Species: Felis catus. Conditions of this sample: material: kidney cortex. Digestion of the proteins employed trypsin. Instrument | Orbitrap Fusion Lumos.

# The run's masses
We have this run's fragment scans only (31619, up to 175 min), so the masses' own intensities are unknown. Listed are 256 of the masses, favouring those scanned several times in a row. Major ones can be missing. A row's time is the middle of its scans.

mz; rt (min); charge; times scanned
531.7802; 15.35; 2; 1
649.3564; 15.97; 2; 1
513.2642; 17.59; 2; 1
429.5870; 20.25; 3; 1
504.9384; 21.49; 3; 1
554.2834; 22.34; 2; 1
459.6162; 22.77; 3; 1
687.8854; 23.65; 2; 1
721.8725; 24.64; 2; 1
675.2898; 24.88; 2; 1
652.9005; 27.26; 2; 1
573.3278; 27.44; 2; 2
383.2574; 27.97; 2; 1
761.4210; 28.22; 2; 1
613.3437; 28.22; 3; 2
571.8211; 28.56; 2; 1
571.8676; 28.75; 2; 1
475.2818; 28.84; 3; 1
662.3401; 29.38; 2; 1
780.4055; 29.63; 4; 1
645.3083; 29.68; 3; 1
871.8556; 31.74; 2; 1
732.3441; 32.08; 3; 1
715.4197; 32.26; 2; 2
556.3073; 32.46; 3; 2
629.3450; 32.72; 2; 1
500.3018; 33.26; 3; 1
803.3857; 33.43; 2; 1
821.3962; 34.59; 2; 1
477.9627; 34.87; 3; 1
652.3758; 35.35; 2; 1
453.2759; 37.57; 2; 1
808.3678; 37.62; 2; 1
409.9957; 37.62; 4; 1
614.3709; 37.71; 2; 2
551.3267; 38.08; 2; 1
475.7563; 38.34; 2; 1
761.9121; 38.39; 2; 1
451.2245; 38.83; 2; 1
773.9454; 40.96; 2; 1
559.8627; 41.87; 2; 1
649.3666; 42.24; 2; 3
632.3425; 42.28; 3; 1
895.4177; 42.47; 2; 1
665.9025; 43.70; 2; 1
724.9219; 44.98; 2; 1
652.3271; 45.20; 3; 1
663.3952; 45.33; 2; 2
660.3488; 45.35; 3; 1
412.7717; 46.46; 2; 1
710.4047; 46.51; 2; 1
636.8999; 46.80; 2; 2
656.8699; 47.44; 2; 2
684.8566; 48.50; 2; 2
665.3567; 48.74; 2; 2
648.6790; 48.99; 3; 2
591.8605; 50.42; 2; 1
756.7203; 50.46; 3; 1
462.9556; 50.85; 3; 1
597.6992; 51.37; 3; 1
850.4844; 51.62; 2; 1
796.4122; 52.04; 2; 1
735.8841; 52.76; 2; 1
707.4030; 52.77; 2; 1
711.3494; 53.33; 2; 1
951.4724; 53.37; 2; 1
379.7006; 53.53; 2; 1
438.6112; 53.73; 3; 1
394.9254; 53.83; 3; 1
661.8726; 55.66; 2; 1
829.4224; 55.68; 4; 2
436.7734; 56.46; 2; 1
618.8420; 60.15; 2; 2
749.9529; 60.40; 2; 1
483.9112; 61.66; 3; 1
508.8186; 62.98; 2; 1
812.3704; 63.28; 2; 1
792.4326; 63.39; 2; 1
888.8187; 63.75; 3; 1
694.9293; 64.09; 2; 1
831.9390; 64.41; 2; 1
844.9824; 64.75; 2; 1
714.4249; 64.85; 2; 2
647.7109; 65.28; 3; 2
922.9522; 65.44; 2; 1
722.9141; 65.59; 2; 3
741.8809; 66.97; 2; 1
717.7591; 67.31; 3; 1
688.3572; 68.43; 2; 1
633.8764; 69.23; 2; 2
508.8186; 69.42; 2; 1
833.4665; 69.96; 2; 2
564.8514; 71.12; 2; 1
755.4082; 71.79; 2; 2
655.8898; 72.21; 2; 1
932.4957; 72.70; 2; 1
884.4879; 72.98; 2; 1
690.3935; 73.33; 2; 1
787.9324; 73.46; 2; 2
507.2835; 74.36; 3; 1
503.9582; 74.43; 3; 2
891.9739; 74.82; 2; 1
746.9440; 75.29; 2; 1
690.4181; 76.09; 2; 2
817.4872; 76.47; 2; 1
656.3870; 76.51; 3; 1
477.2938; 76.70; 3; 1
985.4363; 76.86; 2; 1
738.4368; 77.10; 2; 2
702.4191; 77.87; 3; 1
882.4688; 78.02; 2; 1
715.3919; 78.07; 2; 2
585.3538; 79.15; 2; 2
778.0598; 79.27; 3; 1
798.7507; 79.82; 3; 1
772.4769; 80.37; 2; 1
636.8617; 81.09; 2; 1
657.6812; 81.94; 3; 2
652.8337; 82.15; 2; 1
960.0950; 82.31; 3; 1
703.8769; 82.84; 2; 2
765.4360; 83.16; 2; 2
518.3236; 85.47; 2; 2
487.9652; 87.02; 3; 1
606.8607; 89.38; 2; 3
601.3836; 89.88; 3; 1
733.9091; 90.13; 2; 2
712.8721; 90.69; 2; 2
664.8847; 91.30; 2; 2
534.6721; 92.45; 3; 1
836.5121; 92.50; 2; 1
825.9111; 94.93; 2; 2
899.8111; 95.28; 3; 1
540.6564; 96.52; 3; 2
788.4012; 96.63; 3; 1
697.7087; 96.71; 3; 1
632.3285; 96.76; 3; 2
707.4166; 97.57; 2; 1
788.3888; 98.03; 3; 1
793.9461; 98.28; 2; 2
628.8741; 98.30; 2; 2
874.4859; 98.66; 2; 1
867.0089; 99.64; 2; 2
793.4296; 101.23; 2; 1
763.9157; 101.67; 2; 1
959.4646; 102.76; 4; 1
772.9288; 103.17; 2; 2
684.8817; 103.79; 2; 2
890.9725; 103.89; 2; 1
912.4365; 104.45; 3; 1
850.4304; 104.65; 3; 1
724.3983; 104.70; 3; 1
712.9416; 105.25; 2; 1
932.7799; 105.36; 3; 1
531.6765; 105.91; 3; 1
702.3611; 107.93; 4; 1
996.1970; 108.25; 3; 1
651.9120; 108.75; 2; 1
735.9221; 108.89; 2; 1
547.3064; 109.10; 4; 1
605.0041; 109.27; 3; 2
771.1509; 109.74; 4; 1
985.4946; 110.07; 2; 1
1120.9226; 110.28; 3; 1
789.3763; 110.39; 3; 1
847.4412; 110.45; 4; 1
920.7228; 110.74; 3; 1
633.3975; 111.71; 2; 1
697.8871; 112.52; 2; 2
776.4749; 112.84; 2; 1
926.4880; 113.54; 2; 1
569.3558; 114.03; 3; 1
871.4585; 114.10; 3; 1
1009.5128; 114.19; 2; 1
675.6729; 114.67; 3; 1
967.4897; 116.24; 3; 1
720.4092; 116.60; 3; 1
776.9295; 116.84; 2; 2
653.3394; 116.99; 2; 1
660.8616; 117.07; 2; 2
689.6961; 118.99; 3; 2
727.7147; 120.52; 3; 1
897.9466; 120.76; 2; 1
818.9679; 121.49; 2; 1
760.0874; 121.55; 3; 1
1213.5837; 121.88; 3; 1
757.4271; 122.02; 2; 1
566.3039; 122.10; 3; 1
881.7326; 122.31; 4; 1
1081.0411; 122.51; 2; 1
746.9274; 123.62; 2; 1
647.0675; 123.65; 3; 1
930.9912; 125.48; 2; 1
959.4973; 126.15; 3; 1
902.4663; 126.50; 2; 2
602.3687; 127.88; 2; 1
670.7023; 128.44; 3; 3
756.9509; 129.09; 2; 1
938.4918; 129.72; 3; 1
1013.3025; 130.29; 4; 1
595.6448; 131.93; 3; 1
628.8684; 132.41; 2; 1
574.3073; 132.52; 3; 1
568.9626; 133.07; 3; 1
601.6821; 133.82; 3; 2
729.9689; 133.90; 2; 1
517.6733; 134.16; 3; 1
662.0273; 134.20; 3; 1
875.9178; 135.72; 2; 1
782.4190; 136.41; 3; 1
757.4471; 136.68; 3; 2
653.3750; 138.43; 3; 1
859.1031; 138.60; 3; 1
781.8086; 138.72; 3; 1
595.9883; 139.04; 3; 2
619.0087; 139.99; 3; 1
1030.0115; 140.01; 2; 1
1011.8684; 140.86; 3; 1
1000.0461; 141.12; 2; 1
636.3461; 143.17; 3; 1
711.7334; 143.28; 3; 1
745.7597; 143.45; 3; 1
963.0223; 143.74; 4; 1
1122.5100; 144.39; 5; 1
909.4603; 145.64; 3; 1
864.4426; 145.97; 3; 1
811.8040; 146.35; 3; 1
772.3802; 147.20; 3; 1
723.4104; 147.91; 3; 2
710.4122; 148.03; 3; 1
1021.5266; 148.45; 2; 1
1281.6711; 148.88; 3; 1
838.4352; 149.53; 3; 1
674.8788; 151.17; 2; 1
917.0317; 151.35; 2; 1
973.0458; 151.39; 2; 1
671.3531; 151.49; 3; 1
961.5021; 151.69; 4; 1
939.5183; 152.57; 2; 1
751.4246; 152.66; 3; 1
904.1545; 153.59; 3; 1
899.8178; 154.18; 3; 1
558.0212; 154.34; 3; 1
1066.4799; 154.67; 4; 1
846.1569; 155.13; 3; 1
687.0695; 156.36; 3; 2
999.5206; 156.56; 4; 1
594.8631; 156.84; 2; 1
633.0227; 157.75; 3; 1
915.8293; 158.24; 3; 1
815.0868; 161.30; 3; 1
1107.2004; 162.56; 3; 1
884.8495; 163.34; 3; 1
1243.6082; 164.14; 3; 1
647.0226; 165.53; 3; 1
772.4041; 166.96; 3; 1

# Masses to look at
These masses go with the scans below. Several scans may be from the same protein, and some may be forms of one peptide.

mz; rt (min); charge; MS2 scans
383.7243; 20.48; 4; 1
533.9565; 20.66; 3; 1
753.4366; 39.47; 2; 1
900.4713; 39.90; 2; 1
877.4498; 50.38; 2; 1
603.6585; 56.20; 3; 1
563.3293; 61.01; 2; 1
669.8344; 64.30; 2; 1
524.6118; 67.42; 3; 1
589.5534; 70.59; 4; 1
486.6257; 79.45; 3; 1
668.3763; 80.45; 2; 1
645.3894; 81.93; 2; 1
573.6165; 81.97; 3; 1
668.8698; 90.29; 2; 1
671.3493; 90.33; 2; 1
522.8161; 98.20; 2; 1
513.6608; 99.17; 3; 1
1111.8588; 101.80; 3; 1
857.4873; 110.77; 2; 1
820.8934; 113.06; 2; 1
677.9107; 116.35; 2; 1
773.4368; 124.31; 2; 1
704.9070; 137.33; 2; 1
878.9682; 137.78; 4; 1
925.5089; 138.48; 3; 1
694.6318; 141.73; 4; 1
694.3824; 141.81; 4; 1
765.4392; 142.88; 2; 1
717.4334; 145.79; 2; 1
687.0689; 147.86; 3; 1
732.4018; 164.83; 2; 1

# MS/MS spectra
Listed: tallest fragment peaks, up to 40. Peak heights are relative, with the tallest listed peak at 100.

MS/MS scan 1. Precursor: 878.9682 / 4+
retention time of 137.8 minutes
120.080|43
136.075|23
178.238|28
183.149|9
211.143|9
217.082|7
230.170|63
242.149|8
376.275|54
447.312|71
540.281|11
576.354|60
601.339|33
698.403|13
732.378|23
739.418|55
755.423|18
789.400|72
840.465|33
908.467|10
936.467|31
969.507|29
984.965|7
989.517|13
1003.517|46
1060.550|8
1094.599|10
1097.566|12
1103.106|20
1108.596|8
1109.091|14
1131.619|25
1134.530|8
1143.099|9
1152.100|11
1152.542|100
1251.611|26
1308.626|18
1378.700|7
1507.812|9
Proposed peptides:
1. (tmt)-LEEMGFTDVGPENK(tmt)PLSLQETYEAK(tmt): 99%
Peak assignments: 120.080 (F immonium), 136.075 (Y immonium), 183.149 (internal PL-CO), 211.143 (internal PL), 217.082 (internal TD), 230.170 (cleaved tag), 242.149 (internal LQ), 376.275 (y1), 447.312 (y2), 540.281 (y7-H2O++), 576.354 (y3), 601.339 (b3), 698.403 (internal PENK(tmt)), 732.378 (b4), 739.418 (y4), 789.400 (b5), 840.465 (y5), 908.467 (a6), 936.467 (b6), 969.507 (y6), 1003.517 (b14++), 1094.599 (y15-NH3++), 1097.566 (y7), 1103.106 (y15++), 1131.619 (y16++), 1134.530 (b8-H2O), 1143.099 (b17-H2O++), 1152.100 (b17++), 1152.542 (b8), 1251.611 (b9), 1308.626 (b10), 1378.700 (b21-H2O++), 1507.812 (y11)

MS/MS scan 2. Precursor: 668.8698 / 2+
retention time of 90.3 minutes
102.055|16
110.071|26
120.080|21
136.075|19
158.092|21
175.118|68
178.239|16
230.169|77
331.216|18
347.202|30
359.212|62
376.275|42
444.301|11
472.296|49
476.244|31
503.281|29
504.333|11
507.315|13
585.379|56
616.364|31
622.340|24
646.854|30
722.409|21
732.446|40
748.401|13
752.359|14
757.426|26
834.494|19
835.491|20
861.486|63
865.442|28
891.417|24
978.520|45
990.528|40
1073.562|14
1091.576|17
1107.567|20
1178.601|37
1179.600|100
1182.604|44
Proposed peptides:
1. (tmt)-ELIFQ(deam)ETAR: 99%
Peak assignments: 102.055 (E immonium), 120.080 (F immonium), 158.092 (y1-NH3), 175.118 (y1), 230.169 (cleaved tag), 331.216 (a1), 347.202 (y3), 359.212 (b1), 444.301 (a2), 472.296 (b2), 476.244 (y4), 503.281 (internal LIFQ(deam)), 585.379 (b3), 732.446 (b4), 752.359 (y6), 861.486 (b5), 865.442 (y7), 978.520 (y8), 990.528 (b6), 1073.562 (b7-H2O), 1091.576 (b7)

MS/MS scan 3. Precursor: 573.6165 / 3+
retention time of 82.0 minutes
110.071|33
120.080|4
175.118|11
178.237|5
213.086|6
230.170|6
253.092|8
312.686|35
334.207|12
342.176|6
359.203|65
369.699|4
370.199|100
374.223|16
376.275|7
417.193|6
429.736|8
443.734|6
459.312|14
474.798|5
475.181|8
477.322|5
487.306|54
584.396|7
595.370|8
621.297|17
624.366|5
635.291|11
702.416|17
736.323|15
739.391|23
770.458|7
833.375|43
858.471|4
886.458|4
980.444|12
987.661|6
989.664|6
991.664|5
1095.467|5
Proposed peptides:
1. (tmt)-GSIHDFPDFDPSR: 99%
Peak assignments: 110.071 (H immonium), 120.080 (F immonium), 175.118 (y1), 213.086 (internal PD), 230.170 (cleaved tag), 253.092 (internal HD), 312.686 (b4++), 342.176 (y3-NH3), 359.203 (y3), 370.199 (b5++), 374.223 (b2), 417.193 (y7++), 443.734 (b6++), 459.312 (a3), 475.181 (internal DFPD), 487.306 (b3), 621.297 (y5), 624.366 (b4), 736.323 (y6), 739.391 (b5), 833.375 (y7), 858.471 (a6), 886.458 (b6), 980.444 (y8), 1095.467 (y9)

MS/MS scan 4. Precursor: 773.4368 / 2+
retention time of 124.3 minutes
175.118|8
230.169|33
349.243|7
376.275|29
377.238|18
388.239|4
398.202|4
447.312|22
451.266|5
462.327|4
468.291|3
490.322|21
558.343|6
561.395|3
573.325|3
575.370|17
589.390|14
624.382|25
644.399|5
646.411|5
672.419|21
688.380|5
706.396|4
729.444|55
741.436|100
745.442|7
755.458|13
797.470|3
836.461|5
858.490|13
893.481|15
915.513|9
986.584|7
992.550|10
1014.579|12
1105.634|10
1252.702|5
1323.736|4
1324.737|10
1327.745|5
Proposed peptides:
1. (tmt)-FLVGPDGVPLM(ox)R: 99%
Peak assignments: 175.118 (y1), 230.169 (cleaved tag), 349.243 (a1), 377.238 (b1), 462.327 (a2), 468.291 (y4-CH4SO), 490.322 (b2), 561.395 (a3), 589.390 (b3), 624.382 (y6-CH4SO), 646.411 (b4), 688.380 (y6), 741.436 (prec-CH4SO++), 836.461 (y8-CH4SO), 858.490 (b6), 893.481 (y9-CH4SO), 915.513 (b7), 986.584 (a8), 992.550 (y10-CH4SO), 1014.579 (b8), 1105.634 (y11-CH4SO)

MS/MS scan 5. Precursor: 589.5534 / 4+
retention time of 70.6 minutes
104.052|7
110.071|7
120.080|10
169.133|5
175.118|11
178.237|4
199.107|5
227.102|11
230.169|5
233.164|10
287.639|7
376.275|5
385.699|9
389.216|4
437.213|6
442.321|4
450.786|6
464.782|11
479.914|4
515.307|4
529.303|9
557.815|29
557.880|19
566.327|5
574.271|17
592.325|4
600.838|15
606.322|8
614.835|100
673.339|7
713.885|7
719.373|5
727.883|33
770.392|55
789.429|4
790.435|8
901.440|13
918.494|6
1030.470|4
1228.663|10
Proposed peptides:
1. (tmt)-RVVIAC(cam)EGNPEMPVHFDR: 99%
Peak assignments: 104.052 (M immonium), 110.071 (H immonium), 120.080 (F immonium), 175.118 (y1), 199.107 (internal PE-CO), 227.102 (internal PE), 230.169 (cleaved tag), 287.639 (y4++), 385.699 (y6++), 437.213 (y3), 464.782 (b6++), 529.303 (b7++), 557.815 (b8++), 574.271 (y4), 606.322 (b9-NH3++), 614.835 (b9++), 673.339 (y5), 719.373 (b11-NH3++), 727.883 (b11++), 770.392 (y6), 901.440 (y7), 1030.470 (y8), 1228.663 (b9)

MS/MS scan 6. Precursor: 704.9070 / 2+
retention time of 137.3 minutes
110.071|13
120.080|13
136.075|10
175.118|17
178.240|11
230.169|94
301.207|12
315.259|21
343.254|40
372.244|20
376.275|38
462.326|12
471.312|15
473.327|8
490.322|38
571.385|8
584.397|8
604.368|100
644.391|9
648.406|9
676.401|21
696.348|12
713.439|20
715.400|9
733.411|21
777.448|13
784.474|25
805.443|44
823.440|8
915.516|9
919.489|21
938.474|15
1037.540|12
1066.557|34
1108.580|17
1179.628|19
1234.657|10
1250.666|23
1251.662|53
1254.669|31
Proposed peptides:
1. (tmt)-LFWEPMK(tmt): 99%
Peak assignments: 120.080 (F immonium), 230.169 (cleaved tag), 315.259 (a1), 343.254 (b1), 376.275 (y1), 462.326 (a2), 490.322 (b2), 604.368 (y3), 648.406 (a3), 676.401 (b3), 715.400 (y4-H2O), 733.411 (y4), 777.448 (a4), 805.443 (b4), 919.489 (y5), 1066.557 (y6)

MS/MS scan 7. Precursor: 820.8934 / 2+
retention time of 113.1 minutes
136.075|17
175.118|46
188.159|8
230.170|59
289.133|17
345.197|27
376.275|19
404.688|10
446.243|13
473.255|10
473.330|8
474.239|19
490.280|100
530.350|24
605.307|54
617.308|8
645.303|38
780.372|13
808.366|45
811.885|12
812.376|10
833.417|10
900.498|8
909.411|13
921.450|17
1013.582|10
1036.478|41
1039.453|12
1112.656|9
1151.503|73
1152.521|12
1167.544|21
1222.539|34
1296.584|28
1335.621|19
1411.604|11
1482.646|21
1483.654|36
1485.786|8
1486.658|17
Proposed peptides:
1. (tmt)-DEGNYLDDALMR: 99%
Peak assignments: 136.075 (Y immonium), 175.118 (y1), 230.170 (cleaved tag), 289.133 (y2-NH3), 345.197 (b1), 446.243 (a2), 473.255 (y4-NH3), 474.239 (b2), 490.280 (y4), 605.307 (y5), 617.308 (a4), 645.303 (b4), 780.372 (a5), 808.366 (b5), 811.885 (prec-H2O++), 812.376 (prec-NH3++), 833.417 (y7), 921.450 (b6), 1036.478 (b7), 1151.503 (b8), 1167.544 (y10), 1222.539 (b9), 1296.584 (y11), 1335.621 (b10)

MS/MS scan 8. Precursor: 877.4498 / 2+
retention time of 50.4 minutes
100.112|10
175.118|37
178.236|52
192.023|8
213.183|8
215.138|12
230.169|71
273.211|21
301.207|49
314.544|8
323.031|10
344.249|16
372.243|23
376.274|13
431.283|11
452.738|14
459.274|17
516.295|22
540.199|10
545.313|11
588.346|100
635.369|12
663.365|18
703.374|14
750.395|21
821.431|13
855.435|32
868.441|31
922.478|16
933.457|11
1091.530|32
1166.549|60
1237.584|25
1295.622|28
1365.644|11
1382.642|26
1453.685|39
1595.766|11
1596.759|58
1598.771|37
Proposed peptides:
1. (tmt)-AASGFSATEDAQTLR: 99%
Peak assignments: 175.118 (y1), 215.138 (internal TL), 230.169 (cleaved tag), 273.211 (a1), 301.207 (b1), 344.249 (a2), 372.243 (b2), 431.283 (a3), 459.274 (b3), 516.295 (b4), 588.346 (y5), 635.369 (a5), 663.365 (b5), 703.374 (y6), 750.395 (b6), 821.431 (b7), 868.441 (prec-H2O++), 922.478 (b8), 933.457 (y8), 1091.530 (y10), 1166.549 (b10), 1237.584 (b11), 1295.622 (y12), 1365.644 (b12), 1382.642 (y13), 1453.685 (y14)

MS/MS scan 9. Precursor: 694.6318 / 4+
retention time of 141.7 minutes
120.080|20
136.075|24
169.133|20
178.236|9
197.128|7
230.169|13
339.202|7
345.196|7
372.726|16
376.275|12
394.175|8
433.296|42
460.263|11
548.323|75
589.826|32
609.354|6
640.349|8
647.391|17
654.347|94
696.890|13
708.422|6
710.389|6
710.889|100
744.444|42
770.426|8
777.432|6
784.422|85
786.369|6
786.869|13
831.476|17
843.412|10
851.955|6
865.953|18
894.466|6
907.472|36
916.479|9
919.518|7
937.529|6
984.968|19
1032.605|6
Proposed peptides:
1. (tmt)-DK(tmt)PTYDEIFYTLSPVN(deam)GK(tmt): 99%
Peak assignments: 120.080 (F immonium), 136.075 (Y immonium), 169.133 (internal PV-CO), 197.128 (internal PV), 230.169 (cleaved tag), 345.196 (b1), 372.726 (y5++), 376.275 (y1), 433.296 (y2), 548.323 (y3), 589.826 (b6++), 647.391 (y4), 654.347 (b7++), 710.889 (b8++), 744.444 (y5), 784.422 (b9++), 831.476 (y6), 865.953 (b10++), 907.472 (b11-H2O++), 916.479 (b11++)

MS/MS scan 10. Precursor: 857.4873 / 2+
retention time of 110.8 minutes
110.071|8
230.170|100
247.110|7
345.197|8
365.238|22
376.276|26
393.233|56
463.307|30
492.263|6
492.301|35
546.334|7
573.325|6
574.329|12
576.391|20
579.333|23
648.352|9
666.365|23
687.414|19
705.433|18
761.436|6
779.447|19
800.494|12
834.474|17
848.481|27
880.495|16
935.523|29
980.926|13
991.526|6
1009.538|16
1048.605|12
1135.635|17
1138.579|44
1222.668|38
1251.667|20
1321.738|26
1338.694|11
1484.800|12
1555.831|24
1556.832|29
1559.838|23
Proposed peptides:
1. (tmt)-YVSSLTEEISK(tmt): 99%
Peak assignments: 230.170 (cleaved tag), 365.238 (a1), 376.276 (y1), 393.233 (b1), 463.307 (y2), 492.301 (b2), 576.391 (y3), 579.333 (b3), 648.352 (b4-H2O), 666.365 (b4), 705.433 (y4), 761.436 (b5-H2O), 779.447 (b5), 834.474 (y5), 848.481 (prec-H2O++), 880.495 (b6), 935.523 (y6), 991.526 (b7-H2O), 1009.538 (b7), 1048.605 (y7), 1135.635 (y8), 1138.579 (b8), 1222.668 (y9), 1251.667 (b9), 1321.738 (y10), 1338.694 (b10)

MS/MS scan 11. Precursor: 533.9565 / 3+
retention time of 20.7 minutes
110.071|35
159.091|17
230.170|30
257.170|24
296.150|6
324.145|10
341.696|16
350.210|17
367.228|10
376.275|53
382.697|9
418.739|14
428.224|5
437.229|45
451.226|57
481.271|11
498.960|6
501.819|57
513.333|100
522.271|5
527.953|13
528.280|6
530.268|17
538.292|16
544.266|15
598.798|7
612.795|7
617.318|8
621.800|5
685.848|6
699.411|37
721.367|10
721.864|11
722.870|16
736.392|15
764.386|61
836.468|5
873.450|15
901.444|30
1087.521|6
Proposed peptides:
1. (tmt)-HNGPEHWHK(tmt): 99%
Peak assignments: 110.071 (H immonium), 159.091 (W immonium), 230.170 (cleaved tag), 257.170 (y2++), 296.150 (internal HW-CO), 324.145 (internal HW), 341.696 (y3-NH3++), 350.210 (y3++), 367.228 (b1), 376.275 (y1), 382.697 (b5++), 418.739 (y4++), 451.226 (b6++), 481.271 (b2), 513.333 (y2), 527.953 (prec-H2O+++), 528.280 (prec-NH3+++), 538.292 (b3), 544.266 (b7++), 612.795 (b8++), 617.318 (y8++), 699.411 (y3), 736.392 (a5), 764.386 (b5), 836.468 (y4), 873.450 (a6), 901.444 (b6), 1087.521 (b7)

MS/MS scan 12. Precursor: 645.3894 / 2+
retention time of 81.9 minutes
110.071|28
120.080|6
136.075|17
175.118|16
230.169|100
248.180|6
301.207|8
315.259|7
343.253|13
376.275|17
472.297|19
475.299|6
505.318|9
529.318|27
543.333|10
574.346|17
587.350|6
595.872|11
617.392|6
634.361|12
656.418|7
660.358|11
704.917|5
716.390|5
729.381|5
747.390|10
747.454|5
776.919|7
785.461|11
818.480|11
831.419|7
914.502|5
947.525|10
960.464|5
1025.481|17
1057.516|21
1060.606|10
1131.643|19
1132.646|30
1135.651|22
Proposed peptides:
1. (tmt)-LEALEEK(tmt): 98%
Peak assignments: 230.169 (cleaved tag), 315.259 (a1), 343.253 (b1), 376.275 (y1), 472.297 (b2), 505.318 (y2), 543.333 (b3), 634.361 (y3), 656.418 (b4), 785.461 (b5), 818.480 (y5), 914.502 (b6), 947.525 (y6)

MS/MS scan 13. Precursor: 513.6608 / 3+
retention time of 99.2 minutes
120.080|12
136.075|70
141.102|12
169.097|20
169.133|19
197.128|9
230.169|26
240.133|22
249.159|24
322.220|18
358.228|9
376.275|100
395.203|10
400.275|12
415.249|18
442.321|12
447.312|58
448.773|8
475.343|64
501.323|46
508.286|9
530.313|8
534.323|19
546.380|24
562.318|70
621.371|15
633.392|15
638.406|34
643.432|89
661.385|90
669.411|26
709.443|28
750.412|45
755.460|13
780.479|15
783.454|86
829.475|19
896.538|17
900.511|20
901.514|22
Proposed peptides:
1. (tmt)-TLGPANLPVAK(tmt): 99%
Peak assignments: 230.169 (cleaved tag), 322.220 (y4++), 376.275 (y1), 447.312 (y2), 501.323 (b3), 546.380 (y3), 643.432 (y4), 669.411 (b5), 755.460 (a6), 783.454 (b6), 896.538 (b7)
Probably co-isolated: (tmt)-QGFVPAAYVK(tmt) (3+, m/z 513.31): 415.249 (b2), 475.343 (y2), 562.318 (b3), 638.406 (y3), 661.385 (b4), 709.443 (y4), 780.479 (y5), 829.475 (b6), 900.511 (b7)

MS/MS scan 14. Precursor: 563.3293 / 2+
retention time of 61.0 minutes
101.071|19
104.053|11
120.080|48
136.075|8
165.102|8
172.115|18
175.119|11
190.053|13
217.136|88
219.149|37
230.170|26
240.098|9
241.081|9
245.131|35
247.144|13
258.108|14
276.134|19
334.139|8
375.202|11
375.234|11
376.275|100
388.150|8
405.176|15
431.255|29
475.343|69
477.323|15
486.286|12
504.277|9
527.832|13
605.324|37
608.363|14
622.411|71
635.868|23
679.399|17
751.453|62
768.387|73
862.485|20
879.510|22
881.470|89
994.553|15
Proposed peptides:
1. VFQEFVK(tmt): 99%
Peak assignments: 101.071 (Q immonium), 120.080 (F immonium), 219.149 (a2), 230.170 (cleaved tag), 240.098 (internal QE-H2O), 247.144 (b2), 258.108 (internal QE), 276.134 (internal FQ), 375.202 (b3), 376.275 (y1), 405.176 (internal FQE), 431.255 (y5-H2O++), 475.343 (y2), 622.411 (y3), 751.453 (y4), 862.485 (y5-NH3), 879.510 (y5)

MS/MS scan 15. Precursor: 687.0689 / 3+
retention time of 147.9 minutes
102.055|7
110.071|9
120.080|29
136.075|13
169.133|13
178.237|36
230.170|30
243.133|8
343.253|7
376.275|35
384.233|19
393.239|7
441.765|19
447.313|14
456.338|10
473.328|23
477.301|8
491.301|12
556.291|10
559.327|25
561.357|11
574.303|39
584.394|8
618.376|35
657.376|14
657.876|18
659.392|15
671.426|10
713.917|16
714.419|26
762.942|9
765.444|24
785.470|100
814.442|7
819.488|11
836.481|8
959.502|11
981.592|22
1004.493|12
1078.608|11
Proposed peptides:
1. (tmt)-LLQSNPVLEAFGNAK(tmt): 99%
Peak assignments: 102.055 (E immonium), 120.080 (F immonium), 230.170 (cleaved tag), 243.133 (internal LE), 343.253 (b1), 376.275 (y1), 447.313 (y2), 456.338 (b2), 561.357 (y3), 584.394 (b3), 618.376 (y4), 671.426 (b4), 765.444 (y5), 785.470 (b5), 836.481 (y6), 981.592 (b7), 1078.608 (y8)

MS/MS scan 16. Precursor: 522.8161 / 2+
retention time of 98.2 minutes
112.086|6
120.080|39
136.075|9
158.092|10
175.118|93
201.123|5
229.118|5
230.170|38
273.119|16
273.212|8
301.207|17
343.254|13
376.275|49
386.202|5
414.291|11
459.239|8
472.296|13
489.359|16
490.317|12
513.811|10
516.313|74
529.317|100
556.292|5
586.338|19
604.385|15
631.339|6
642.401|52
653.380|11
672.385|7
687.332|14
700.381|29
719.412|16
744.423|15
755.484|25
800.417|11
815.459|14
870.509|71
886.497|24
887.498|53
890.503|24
Proposed peptides:
1. (tmt)-ALDLLDR: 98%
Peak assignments: 112.086 (R-NH3 immonium), 158.092 (y1-NH3), 175.118 (y1), 201.123 (internal LD-CO), 229.118 (internal LD), 230.170 (cleaved tag), 273.119 (y2-NH3), 273.212 (a1), 301.207 (b1), 386.202 (y3-NH3), 414.291 (b2), 513.811 (prec-H2O++), 516.313 (y4), 529.317 (b3), 631.339 (y5), 642.401 (b4), 744.423 (y6), 755.484 (b5), 870.509 (b6)

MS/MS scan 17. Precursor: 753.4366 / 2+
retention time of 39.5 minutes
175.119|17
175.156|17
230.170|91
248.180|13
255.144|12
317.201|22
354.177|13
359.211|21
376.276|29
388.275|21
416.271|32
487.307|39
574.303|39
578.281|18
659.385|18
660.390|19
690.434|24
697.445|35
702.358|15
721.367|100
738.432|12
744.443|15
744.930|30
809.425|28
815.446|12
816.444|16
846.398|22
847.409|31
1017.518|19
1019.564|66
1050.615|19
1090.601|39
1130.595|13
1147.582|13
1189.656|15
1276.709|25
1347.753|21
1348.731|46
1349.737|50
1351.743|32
Proposed peptides:
1. (tmt)-SVAPLPQQPSPR: 99%
Peak assignments: 175.119 (y1), 230.170 (cleaved tag), 255.144 (y2-NH3), 317.201 (b1), 354.177 (internal PQQ), 388.275 (a2), 416.271 (b2), 487.307 (b3), 697.445 (b5), 809.425 (y7), 1019.564 (y9), 1050.615 (b8), 1090.601 (y10)
Probably co-isolated: (tmt)-TQDQISNIK(tmt) (2+, m/z 752.94): 376.276 (y1), 574.303 (b3), 690.434 (y4), 702.358 (b4), 815.446 (b5)

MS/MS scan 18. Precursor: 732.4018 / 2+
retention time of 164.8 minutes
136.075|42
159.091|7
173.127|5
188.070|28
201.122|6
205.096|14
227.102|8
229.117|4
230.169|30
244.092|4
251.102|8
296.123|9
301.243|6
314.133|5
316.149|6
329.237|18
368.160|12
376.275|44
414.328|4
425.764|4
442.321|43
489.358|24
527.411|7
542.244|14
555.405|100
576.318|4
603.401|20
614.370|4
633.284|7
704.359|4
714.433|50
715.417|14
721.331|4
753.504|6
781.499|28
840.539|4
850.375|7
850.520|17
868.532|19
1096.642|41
Proposed peptides:
1. (tmt)-VLLPESLDYW: 99%
Peak assignments: 136.075 (Y immonium), 159.091 (W immonium), 173.127 (internal SL-CO), 201.122 (internal SL), 205.096 (y1), 227.102 (internal PE), 229.117 (internal LD), 230.169 (cleaved tag), 296.123 (internal PES-H2O), 301.243 (a1), 314.133 (internal PES), 316.149 (internal SLD), 329.237 (b1), 368.160 (y2), 414.328 (a2), 442.321 (b2), 527.411 (a3), 542.244 (internal PESLD), 555.405 (b3), 753.504 (a5), 781.499 (b5), 840.539 (a6), 850.520 (b6-H2O), 868.532 (b6), 1096.642 (b8)

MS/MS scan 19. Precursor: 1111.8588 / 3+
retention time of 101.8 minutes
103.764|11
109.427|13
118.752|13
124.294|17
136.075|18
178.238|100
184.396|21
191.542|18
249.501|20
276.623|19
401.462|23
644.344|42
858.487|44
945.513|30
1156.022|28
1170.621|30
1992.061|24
Proposed peptides:
1. (tmt)-LGEDPYYTEN(deam)GGGQGYSSGPGASPEAQGK(tmt) at M+1: 55%
Peak assignments: 136.075 (Y immonium), 644.344 (b4), 858.487 (y6), 945.513 (y7), 1170.621 (y10)

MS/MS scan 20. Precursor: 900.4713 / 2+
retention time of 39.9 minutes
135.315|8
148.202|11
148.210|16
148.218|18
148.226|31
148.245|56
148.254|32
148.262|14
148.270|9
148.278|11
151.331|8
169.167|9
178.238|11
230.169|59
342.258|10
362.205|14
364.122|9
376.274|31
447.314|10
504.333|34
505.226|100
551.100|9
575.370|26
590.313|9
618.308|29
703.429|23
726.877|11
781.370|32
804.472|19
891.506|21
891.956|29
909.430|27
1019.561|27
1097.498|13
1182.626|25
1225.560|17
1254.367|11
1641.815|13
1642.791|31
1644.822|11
Proposed peptides:
1. (tmt)-C(cam)DIYQSTQAGAK(tmt): 99%
Peak assignments: 230.169 (cleaved tag), 362.205 (a1), 376.274 (y1), 447.314 (y2), 504.333 (y3), 505.226 (b2), 575.370 (y4), 590.313 (a3), 618.308 (b3), 703.429 (y5), 781.370 (b4), 804.472 (y6), 891.506 (y7), 891.956 (prec-NH3++), 909.430 (b5), 1019.561 (y8), 1097.498 (b7), 1182.626 (y9), 1225.560 (b8)

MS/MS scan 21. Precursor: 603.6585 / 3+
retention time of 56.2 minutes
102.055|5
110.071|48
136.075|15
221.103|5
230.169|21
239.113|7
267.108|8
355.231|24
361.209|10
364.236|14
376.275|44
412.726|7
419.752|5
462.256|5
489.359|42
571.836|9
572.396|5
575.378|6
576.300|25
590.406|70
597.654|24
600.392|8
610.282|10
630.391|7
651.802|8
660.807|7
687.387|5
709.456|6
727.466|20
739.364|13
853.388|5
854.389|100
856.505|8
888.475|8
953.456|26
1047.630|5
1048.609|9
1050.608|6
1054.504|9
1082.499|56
Proposed peptides:
1. (tmt)-MTNYDVEHTIK(tmt): 99%
Peak assignments: 102.055 (E immonium), 110.071 (H immonium), 136.075 (Y immonium), 221.103 (internal HT-H2O), 230.169 (cleaved tag), 239.113 (internal HT), 267.108 (internal EH), 355.231 (y4-H2O++), 361.209 (b1), 364.236 (y4++), 376.275 (y1), 419.752 (y5-H2O++), 462.256 (b2), 489.359 (y2), 572.396 (y3-H2O), 576.300 (b3), 590.406 (y3), 597.654 (prec-H2O+++), 610.282 (b8++), 651.802 (b9-H2O++), 660.807 (b9++), 709.456 (y4-H2O), 727.466 (y4), 739.364 (b4), 854.389 (b5), 856.505 (y5), 953.456 (b6), 1054.504 (a7), 1082.499 (b7)

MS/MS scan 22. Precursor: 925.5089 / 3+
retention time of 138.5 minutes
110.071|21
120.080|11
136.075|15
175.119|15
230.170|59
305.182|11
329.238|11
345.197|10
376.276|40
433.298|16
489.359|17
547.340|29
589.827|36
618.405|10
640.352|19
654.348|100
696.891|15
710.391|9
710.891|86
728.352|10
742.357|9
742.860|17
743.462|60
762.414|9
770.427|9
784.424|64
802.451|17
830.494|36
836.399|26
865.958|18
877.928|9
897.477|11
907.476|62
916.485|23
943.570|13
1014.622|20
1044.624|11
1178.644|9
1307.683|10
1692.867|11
Compared with scan 9, the neutral mass is about 0.99 Da lighter. The peaks in common include that scan's b6++, b7++, b8++, b9++, b10++, b11++, y1 and y2. Shifted by that mass: scan 9's y3 to 547.340, y5 to 743.462, y6 to 830.494.
Proposed peptides:
1. (tmt)-DK(tmt)PTYDEIFYTLSPVNGK(tmt): 99%
Peak assignments: 120.080 (F immonium), 136.075 (Y immonium), 230.170 (cleaved tag), 345.197 (b1), 376.276 (y1), 433.298 (y2), 547.340 (y3), 589.827 (b6++), 654.348 (b7++), 710.891 (b8++), 743.462 (y5), 784.424 (b9++), 830.494 (y6), 865.958 (b10++), 907.476 (b11-H2O++), 916.485 (b11++), 943.570 (y7), 1044.624 (y8), 1178.644 (b6), 1307.683 (b7)

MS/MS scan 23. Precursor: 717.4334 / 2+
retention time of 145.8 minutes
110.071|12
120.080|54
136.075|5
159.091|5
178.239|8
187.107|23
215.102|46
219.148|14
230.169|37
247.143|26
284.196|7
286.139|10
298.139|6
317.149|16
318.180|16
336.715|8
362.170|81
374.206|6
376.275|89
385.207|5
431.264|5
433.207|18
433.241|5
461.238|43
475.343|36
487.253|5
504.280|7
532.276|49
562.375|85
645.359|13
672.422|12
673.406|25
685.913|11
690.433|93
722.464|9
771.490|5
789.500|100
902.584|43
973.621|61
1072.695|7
Proposed peptides:
1. DVFVAIVQSVK(tmt): 99%
Peak assignments: 120.080 (F immonium), 187.107 (a2), 215.102 (b2), 219.148 (internal VF-CO), 230.169 (cleaved tag), 247.143 (internal VF), 284.196 (internal VAI), 318.180 (internal FVA), 362.170 (b3), 376.275 (y1), 431.264 (internal FVAI), 433.241 (a4), 461.238 (b4), 475.343 (y2), 504.280 (a5), 532.276 (b5), 562.375 (y3), 645.359 (b6), 672.422 (y4-H2O), 673.406 (y4-NH3), 690.433 (y4), 771.490 (y5-H2O), 789.500 (y5), 902.584 (y6), 973.621 (y7), 1072.695 (y8)

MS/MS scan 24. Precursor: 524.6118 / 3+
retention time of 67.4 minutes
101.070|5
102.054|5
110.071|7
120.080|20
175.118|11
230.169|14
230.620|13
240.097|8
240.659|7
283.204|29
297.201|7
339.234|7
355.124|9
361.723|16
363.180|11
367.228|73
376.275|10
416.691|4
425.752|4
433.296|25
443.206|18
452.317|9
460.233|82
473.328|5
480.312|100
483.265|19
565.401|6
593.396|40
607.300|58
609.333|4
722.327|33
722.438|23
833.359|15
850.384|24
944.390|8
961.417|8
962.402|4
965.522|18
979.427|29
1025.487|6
Proposed peptides:
1. (tmt)-HLIEQDFPGMR: 99%
Peak assignments: 101.070 (Q immonium), 102.054 (E immonium), 110.071 (H immonium), 120.080 (F immonium), 175.118 (y1), 230.169 (cleaved tag), 230.620 (y4++), 240.659 (b2++), 297.201 (b3++), 339.234 (a1), 361.723 (b4++), 363.180 (y3), 367.228 (b1), 416.691 (y7-H2O++), 425.752 (b5++), 443.206 (y4-NH3), 452.317 (a2), 460.233 (y4), 480.312 (b2), 483.265 (b6++), 565.401 (a3), 593.396 (b3), 607.300 (y5), 722.327 (y6), 722.438 (b4), 833.359 (y7-NH3), 850.384 (y7), 961.417 (y8-H2O), 962.402 (y8-NH3), 965.522 (b6), 979.427 (y8)

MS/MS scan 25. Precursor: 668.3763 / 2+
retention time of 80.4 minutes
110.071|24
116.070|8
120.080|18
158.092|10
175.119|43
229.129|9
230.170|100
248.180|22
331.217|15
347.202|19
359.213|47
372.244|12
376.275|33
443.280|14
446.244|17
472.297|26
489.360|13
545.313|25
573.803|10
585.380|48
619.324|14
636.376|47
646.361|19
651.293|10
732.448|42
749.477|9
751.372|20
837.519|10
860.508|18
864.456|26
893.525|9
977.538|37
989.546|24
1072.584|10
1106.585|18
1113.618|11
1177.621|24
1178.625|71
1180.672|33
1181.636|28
Relative to scan 2, this peptide measures about 0.99 Da lighter. The peaks in common include scan 2's b1, b2, b3, b4, y1 and y3. Shifted by that mass: that scan's b5 to 860.508, b6 to 989.546, y6 to 751.372, y7 to 864.456, y8 to 977.538.
Proposed peptides:
1. (tmt)-ELIFQETAR: 99%
Peak assignments: 120.080 (F immonium), 158.092 (y1-NH3), 175.119 (y1), 229.129 (y2-NH3), 230.170 (cleaved tag), 331.217 (a1), 347.202 (y3), 359.213 (b1), 472.297 (b2), 585.380 (b3), 732.448 (b4), 751.372 (y6), 860.508 (b5), 864.456 (y7), 977.538 (y8), 989.546 (b6), 1072.584 (b7-H2O)

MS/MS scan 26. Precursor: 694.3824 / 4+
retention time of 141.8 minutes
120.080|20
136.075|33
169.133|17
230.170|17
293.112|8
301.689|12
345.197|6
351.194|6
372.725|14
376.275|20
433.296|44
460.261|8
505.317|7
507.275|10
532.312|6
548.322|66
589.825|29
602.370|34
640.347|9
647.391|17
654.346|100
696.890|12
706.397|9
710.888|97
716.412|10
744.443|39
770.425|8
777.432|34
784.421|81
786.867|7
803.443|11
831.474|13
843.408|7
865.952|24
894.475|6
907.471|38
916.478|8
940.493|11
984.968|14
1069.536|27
The same neutral mass as scan 22, at another charge, but 3 min later. Shared peaks include that scan's b6++, b7++, b8++, b9++, b10++, b11++, y1 and y2.
Proposed peptides:
1. (tmt)-DK(tmt)PTYDEIFYTLSPVNGK(tmt): 90%
Peak assignments: 120.080 (F immonium), 136.075 (Y immonium), 230.170 (cleaved tag), 345.197 (b1), 376.275 (y1), 433.296 (y2), 532.312 (b5++), 589.825 (b6++), 654.346 (b7++), 710.888 (b8++), 784.421 (b9++), 865.952 (b10++), 907.471 (b11-H2O++), 916.478 (b11++)

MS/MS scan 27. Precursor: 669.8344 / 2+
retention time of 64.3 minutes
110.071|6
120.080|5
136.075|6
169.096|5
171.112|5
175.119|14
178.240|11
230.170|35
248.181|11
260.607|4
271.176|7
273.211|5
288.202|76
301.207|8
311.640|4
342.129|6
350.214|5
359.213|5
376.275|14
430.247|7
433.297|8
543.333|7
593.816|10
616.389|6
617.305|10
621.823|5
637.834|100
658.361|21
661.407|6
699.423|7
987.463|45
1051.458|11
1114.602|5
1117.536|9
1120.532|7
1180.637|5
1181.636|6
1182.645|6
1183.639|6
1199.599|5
Proposed peptides:
1. (tmt)-AEIDM(ox)MDIR: 60%
2. (tmt)-AEIDMM(ox)DIR: 35%
Peak assignments for the leading candidate: 175.119 (y1), 230.170 (cleaved tag), 271.176 (y2-NH3), 273.211 (a1), 288.202 (y2), 301.207 (b1), 430.247 (b2), 543.333 (b3), 617.305 (y5-CH4SO), 637.834 (prec-CH4SO++), 658.361 (b4), 987.463 (b7-CH4SO), 1051.458 (b7)

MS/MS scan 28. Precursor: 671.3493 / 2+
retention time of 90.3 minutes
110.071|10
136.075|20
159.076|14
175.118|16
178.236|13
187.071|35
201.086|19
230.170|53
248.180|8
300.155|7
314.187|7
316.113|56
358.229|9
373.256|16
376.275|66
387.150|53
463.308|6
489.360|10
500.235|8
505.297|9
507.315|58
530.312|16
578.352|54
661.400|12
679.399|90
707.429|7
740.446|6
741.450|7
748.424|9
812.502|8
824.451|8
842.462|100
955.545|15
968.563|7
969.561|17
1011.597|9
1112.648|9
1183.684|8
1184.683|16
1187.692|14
Proposed peptides:
1. DAEALYTAMK(tmt): 99%
Peak assignments: 136.075 (Y immonium), 159.076 (a2), 187.071 (b2), 201.086 (internal AE), 230.170 (cleaved tag), 316.113 (b3), 376.275 (y1), 387.150 (b4), 500.235 (b5), 507.315 (y2), 578.352 (y3), 679.399 (y4), 824.451 (y5-H2O), 842.462 (y5), 955.545 (y6)

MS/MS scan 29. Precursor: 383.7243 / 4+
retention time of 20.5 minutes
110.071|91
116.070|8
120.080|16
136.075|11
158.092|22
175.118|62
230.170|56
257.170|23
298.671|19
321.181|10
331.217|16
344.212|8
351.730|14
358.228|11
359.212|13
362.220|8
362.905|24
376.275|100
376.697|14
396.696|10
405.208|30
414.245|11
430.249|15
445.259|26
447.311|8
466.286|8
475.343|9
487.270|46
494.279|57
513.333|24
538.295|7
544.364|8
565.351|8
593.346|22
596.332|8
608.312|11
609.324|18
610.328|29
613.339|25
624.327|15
Proposed peptides:
1. (tmt)-EAGHQGPLHK(tmt): 99%
Peak assignments: 110.071 (H immonium), 230.170 (cleaved tag), 257.170 (y2++), 331.217 (a1), 359.212 (b1), 376.275 (y1), 376.697 (b5++), 396.696 (b6-NH3++), 405.208 (b6++), 430.249 (b2), 487.270 (b3), 513.333 (y2), 596.332 (a4), 624.327 (b4)

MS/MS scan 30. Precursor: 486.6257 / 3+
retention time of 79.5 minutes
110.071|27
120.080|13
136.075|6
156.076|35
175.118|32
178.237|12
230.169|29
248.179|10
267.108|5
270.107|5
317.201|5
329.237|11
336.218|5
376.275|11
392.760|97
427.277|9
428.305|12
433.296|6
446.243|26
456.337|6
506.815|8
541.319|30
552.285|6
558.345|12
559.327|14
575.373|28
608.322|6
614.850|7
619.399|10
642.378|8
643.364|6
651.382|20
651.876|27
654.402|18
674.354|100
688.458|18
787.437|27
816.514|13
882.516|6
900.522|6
Proposed peptides:
1. (tmt)-SEIDLLNIRR: 99%
Peak assignments: 175.118 (y1), 230.169 (cleaved tag), 317.201 (b1), 336.218 (y5++), 392.760 (y6++), 427.277 (y3-NH3), 446.243 (b2), 506.815 (y8++), 541.319 (b3-H2O), 558.345 (y4), 559.327 (b3), 642.378 (b9++), 654.402 (y5-NH3), 674.354 (b4), 787.437 (b5), 882.516 (b6-H2O), 900.522 (b6)

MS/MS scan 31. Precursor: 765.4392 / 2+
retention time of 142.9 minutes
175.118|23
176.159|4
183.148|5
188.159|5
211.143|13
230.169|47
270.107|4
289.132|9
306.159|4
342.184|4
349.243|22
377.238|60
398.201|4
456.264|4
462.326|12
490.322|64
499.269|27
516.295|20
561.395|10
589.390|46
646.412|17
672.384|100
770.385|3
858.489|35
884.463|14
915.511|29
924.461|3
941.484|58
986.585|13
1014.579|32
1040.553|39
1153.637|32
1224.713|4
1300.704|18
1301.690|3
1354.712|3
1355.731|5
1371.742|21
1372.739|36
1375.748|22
Compared with scan 4, this peptide measures about 16.00 Da lighter. Shared peaks include that scan's b1, b2, b3, b4, b6, b7, b8 and y1. Moved by the same mass: scan 4's y6 to 672.384.
Proposed peptides:
1. (tmt)-FLVGPDGVPLMR: 99%
Peak assignments: 175.118 (y1), 183.148 (internal PL-CO), 211.143 (internal PL), 230.169 (cleaved tag), 270.107 (internal GPD), 289.132 (y2-NH3), 306.159 (y2), 342.184 (internal PLM), 349.243 (a1), 377.238 (b1), 462.326 (a2), 490.322 (b2), 499.269 (y4-NH3), 516.295 (y4), 561.395 (a3), 589.390 (b3), 646.412 (b4), 672.384 (y6), 770.385 (y7-NH3), 858.489 (b6), 884.463 (y8), 915.511 (b7), 924.461 (y9-NH3), 941.484 (y9), 986.585 (a8), 1014.579 (b8), 1040.553 (y10), 1153.637 (y11), 1224.713 (b10)

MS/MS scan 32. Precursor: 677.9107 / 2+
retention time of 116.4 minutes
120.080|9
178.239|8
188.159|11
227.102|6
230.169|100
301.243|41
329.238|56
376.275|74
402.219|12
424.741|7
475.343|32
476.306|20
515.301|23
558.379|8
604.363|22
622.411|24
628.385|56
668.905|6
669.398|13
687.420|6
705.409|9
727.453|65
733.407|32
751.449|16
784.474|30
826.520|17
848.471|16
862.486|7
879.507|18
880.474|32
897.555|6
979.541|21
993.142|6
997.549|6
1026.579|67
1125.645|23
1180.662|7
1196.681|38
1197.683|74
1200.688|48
Against scan 14, the neutral mass is about 229.16 Da heavier. The peaks in common include scan 14's y1, y2, y3, y4 and y5. Shifted by that mass: that scan's b2 to 476.306, b3 to 604.363.
Proposed peptides:
1. (tmt)-VFQEFVK(tmt): 99%
Peak assignments: 120.080 (F immonium), 230.169 (cleaved tag), 301.243 (a1), 329.238 (b1), 376.275 (y1), 475.343 (y2), 476.306 (b2), 604.363 (b3), 622.411 (y3), 668.905 (prec-H2O++), 669.398 (prec-NH3++), 705.409 (a4), 733.407 (b4), 751.449 (y4), 862.486 (y5-NH3), 879.507 (y5), 880.474 (b5), 979.541 (b6), 1026.579 (y6)

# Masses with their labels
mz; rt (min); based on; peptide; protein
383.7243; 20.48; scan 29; (tmt)-EAGHQGPLHK(tmt); ACE
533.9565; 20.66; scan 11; (tmt)-HNGPEHWHK(tmt); CA2
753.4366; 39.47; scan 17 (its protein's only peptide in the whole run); (tmt)-SVAPLPQQPSPR; RTKN (rests on one peptide)
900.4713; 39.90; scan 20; (tmt)-C(cam)DIYQSTQAGAK(tmt); ACE
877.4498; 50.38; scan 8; (tmt)-AASGFSATEDAQTLR; ANXA5
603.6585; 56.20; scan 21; (tmt)-MTNYDVEHTIK(tmt); ANXA6
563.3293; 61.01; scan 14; VFQEFVK(tmt); ANXA6
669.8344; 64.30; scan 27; (tmt)-AEIDM(ox)MDIR (site uncertain); ANXA5
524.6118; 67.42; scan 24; (tmt)-HLIEQDFPGMR; MAP4K2
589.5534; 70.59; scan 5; (tmt)-RVVIAC(cam)EGNPEMPVHFDR; RNASE4
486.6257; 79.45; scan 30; (tmt)-SEIDLLNIRR; ANXA6
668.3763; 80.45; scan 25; (tmt)-ELIFQETAR; MAPK3
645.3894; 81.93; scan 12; (tmt)-LEALEEK(tmt); HARS1
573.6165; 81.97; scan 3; (tmt)-GSIHDFPDFDPSR; ANXA6
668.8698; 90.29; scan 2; (tmt)-ELIFQ(deam)ETAR; MAPK3
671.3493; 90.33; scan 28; DAEALYTAMK(tmt); ANXA6
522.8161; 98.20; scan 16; (tmt)-ALDLLDR; MAPK3
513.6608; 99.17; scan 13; (tmt)-TLGPANLPVAK(tmt); ACE
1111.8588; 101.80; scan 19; (tmt)-LGEDPYYTEN(deam)GGGQGYSSGPGASPEAQGK(tmt) at M+1 (uncertain); CD34, if the peptide is right
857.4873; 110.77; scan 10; (tmt)-YVSSLTEEISK(tmt); LMAN1
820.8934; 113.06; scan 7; (tmt)-DEGNYLDDALMR; ANXA5
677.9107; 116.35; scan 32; (tmt)-VFQEFVK(tmt); ANXA6
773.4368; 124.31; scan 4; (tmt)-FLVGPDGVPLM(ox)R; GPX3
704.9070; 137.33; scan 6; (tmt)-LFWEPMK(tmt); GPX3
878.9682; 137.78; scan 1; (tmt)-LEEMGFTDVGPENK(tmt)PLSLQETYEAK(tmt); SEPTIN10
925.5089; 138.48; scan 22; (tmt)-DK(tmt)PTYDEIFYTLSPVNGK(tmt); MAP4K2
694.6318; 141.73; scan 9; (tmt)-DK(tmt)PTYDEIFYTLSPVN(deam)GK(tmt); MAP4K2
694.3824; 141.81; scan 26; (tmt)-DK(tmt)PTYDEIFYTLSPVNGK(tmt); MAP4K2
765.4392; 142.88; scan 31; (tmt)-FLVGPDGVPLMR; GPX3
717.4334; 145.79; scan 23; DVFVAIVQSVK(tmt); ANXA6
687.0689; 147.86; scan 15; (tmt)-LLQSNPVLEAFGNAK(tmt); MYO1C
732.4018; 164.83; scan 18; (tmt)-VLLPESLDYW; CA2

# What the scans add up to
- Scans 2, 16 and 25: 2 peptides of Mitogen-activated protein kinase (MAPK3, A0ABI7ZVT5). These scans cover residues 303-309 and 362-370 of its 379 residues.
- Scans 3, 14, 21, 23, 28, 30 and 32: 6 peptides of Annexin (ANXA6, A0ABI7Y8N5). These scans cover residues 79-101, 623-640, 649-659 and 691-700 of its 734 residues.
- Scans 4, 6 and 31: 2 peptides of Glutathione peroxidase (GPX3, A0ABI7YDU6). These scans cover residues 168-174 and 185-196 of its 225 residues.
- Scans 7, 8 and 27: 3 peptides of Annexin (ANXA5, A0ABI7ZFW7). These scans cover residues 31-45, 182-193 and 297-305 of its 340 residues.
- Scans 9, 22, 24 and 26: 2 peptides of EH domain-containing protein 1 (MAP4K2, A0ABI8AQW1). These scans cover residues 91-101 and 458-475 of its 548 residues.
- Scans 11 and 18: 2 peptides of Carbonic anhydrase (CA2, A0ABI7XXV4). These scans cover residues 10-18 and 182-191 of its 260 residues.
- Scans 13, 20 and 29: 3 peptides of Angiotensin-converting enzyme (ACE, A0ABI7Z7Y4). These scans cover residues 135-145 and 557-578 of its 1316 residues.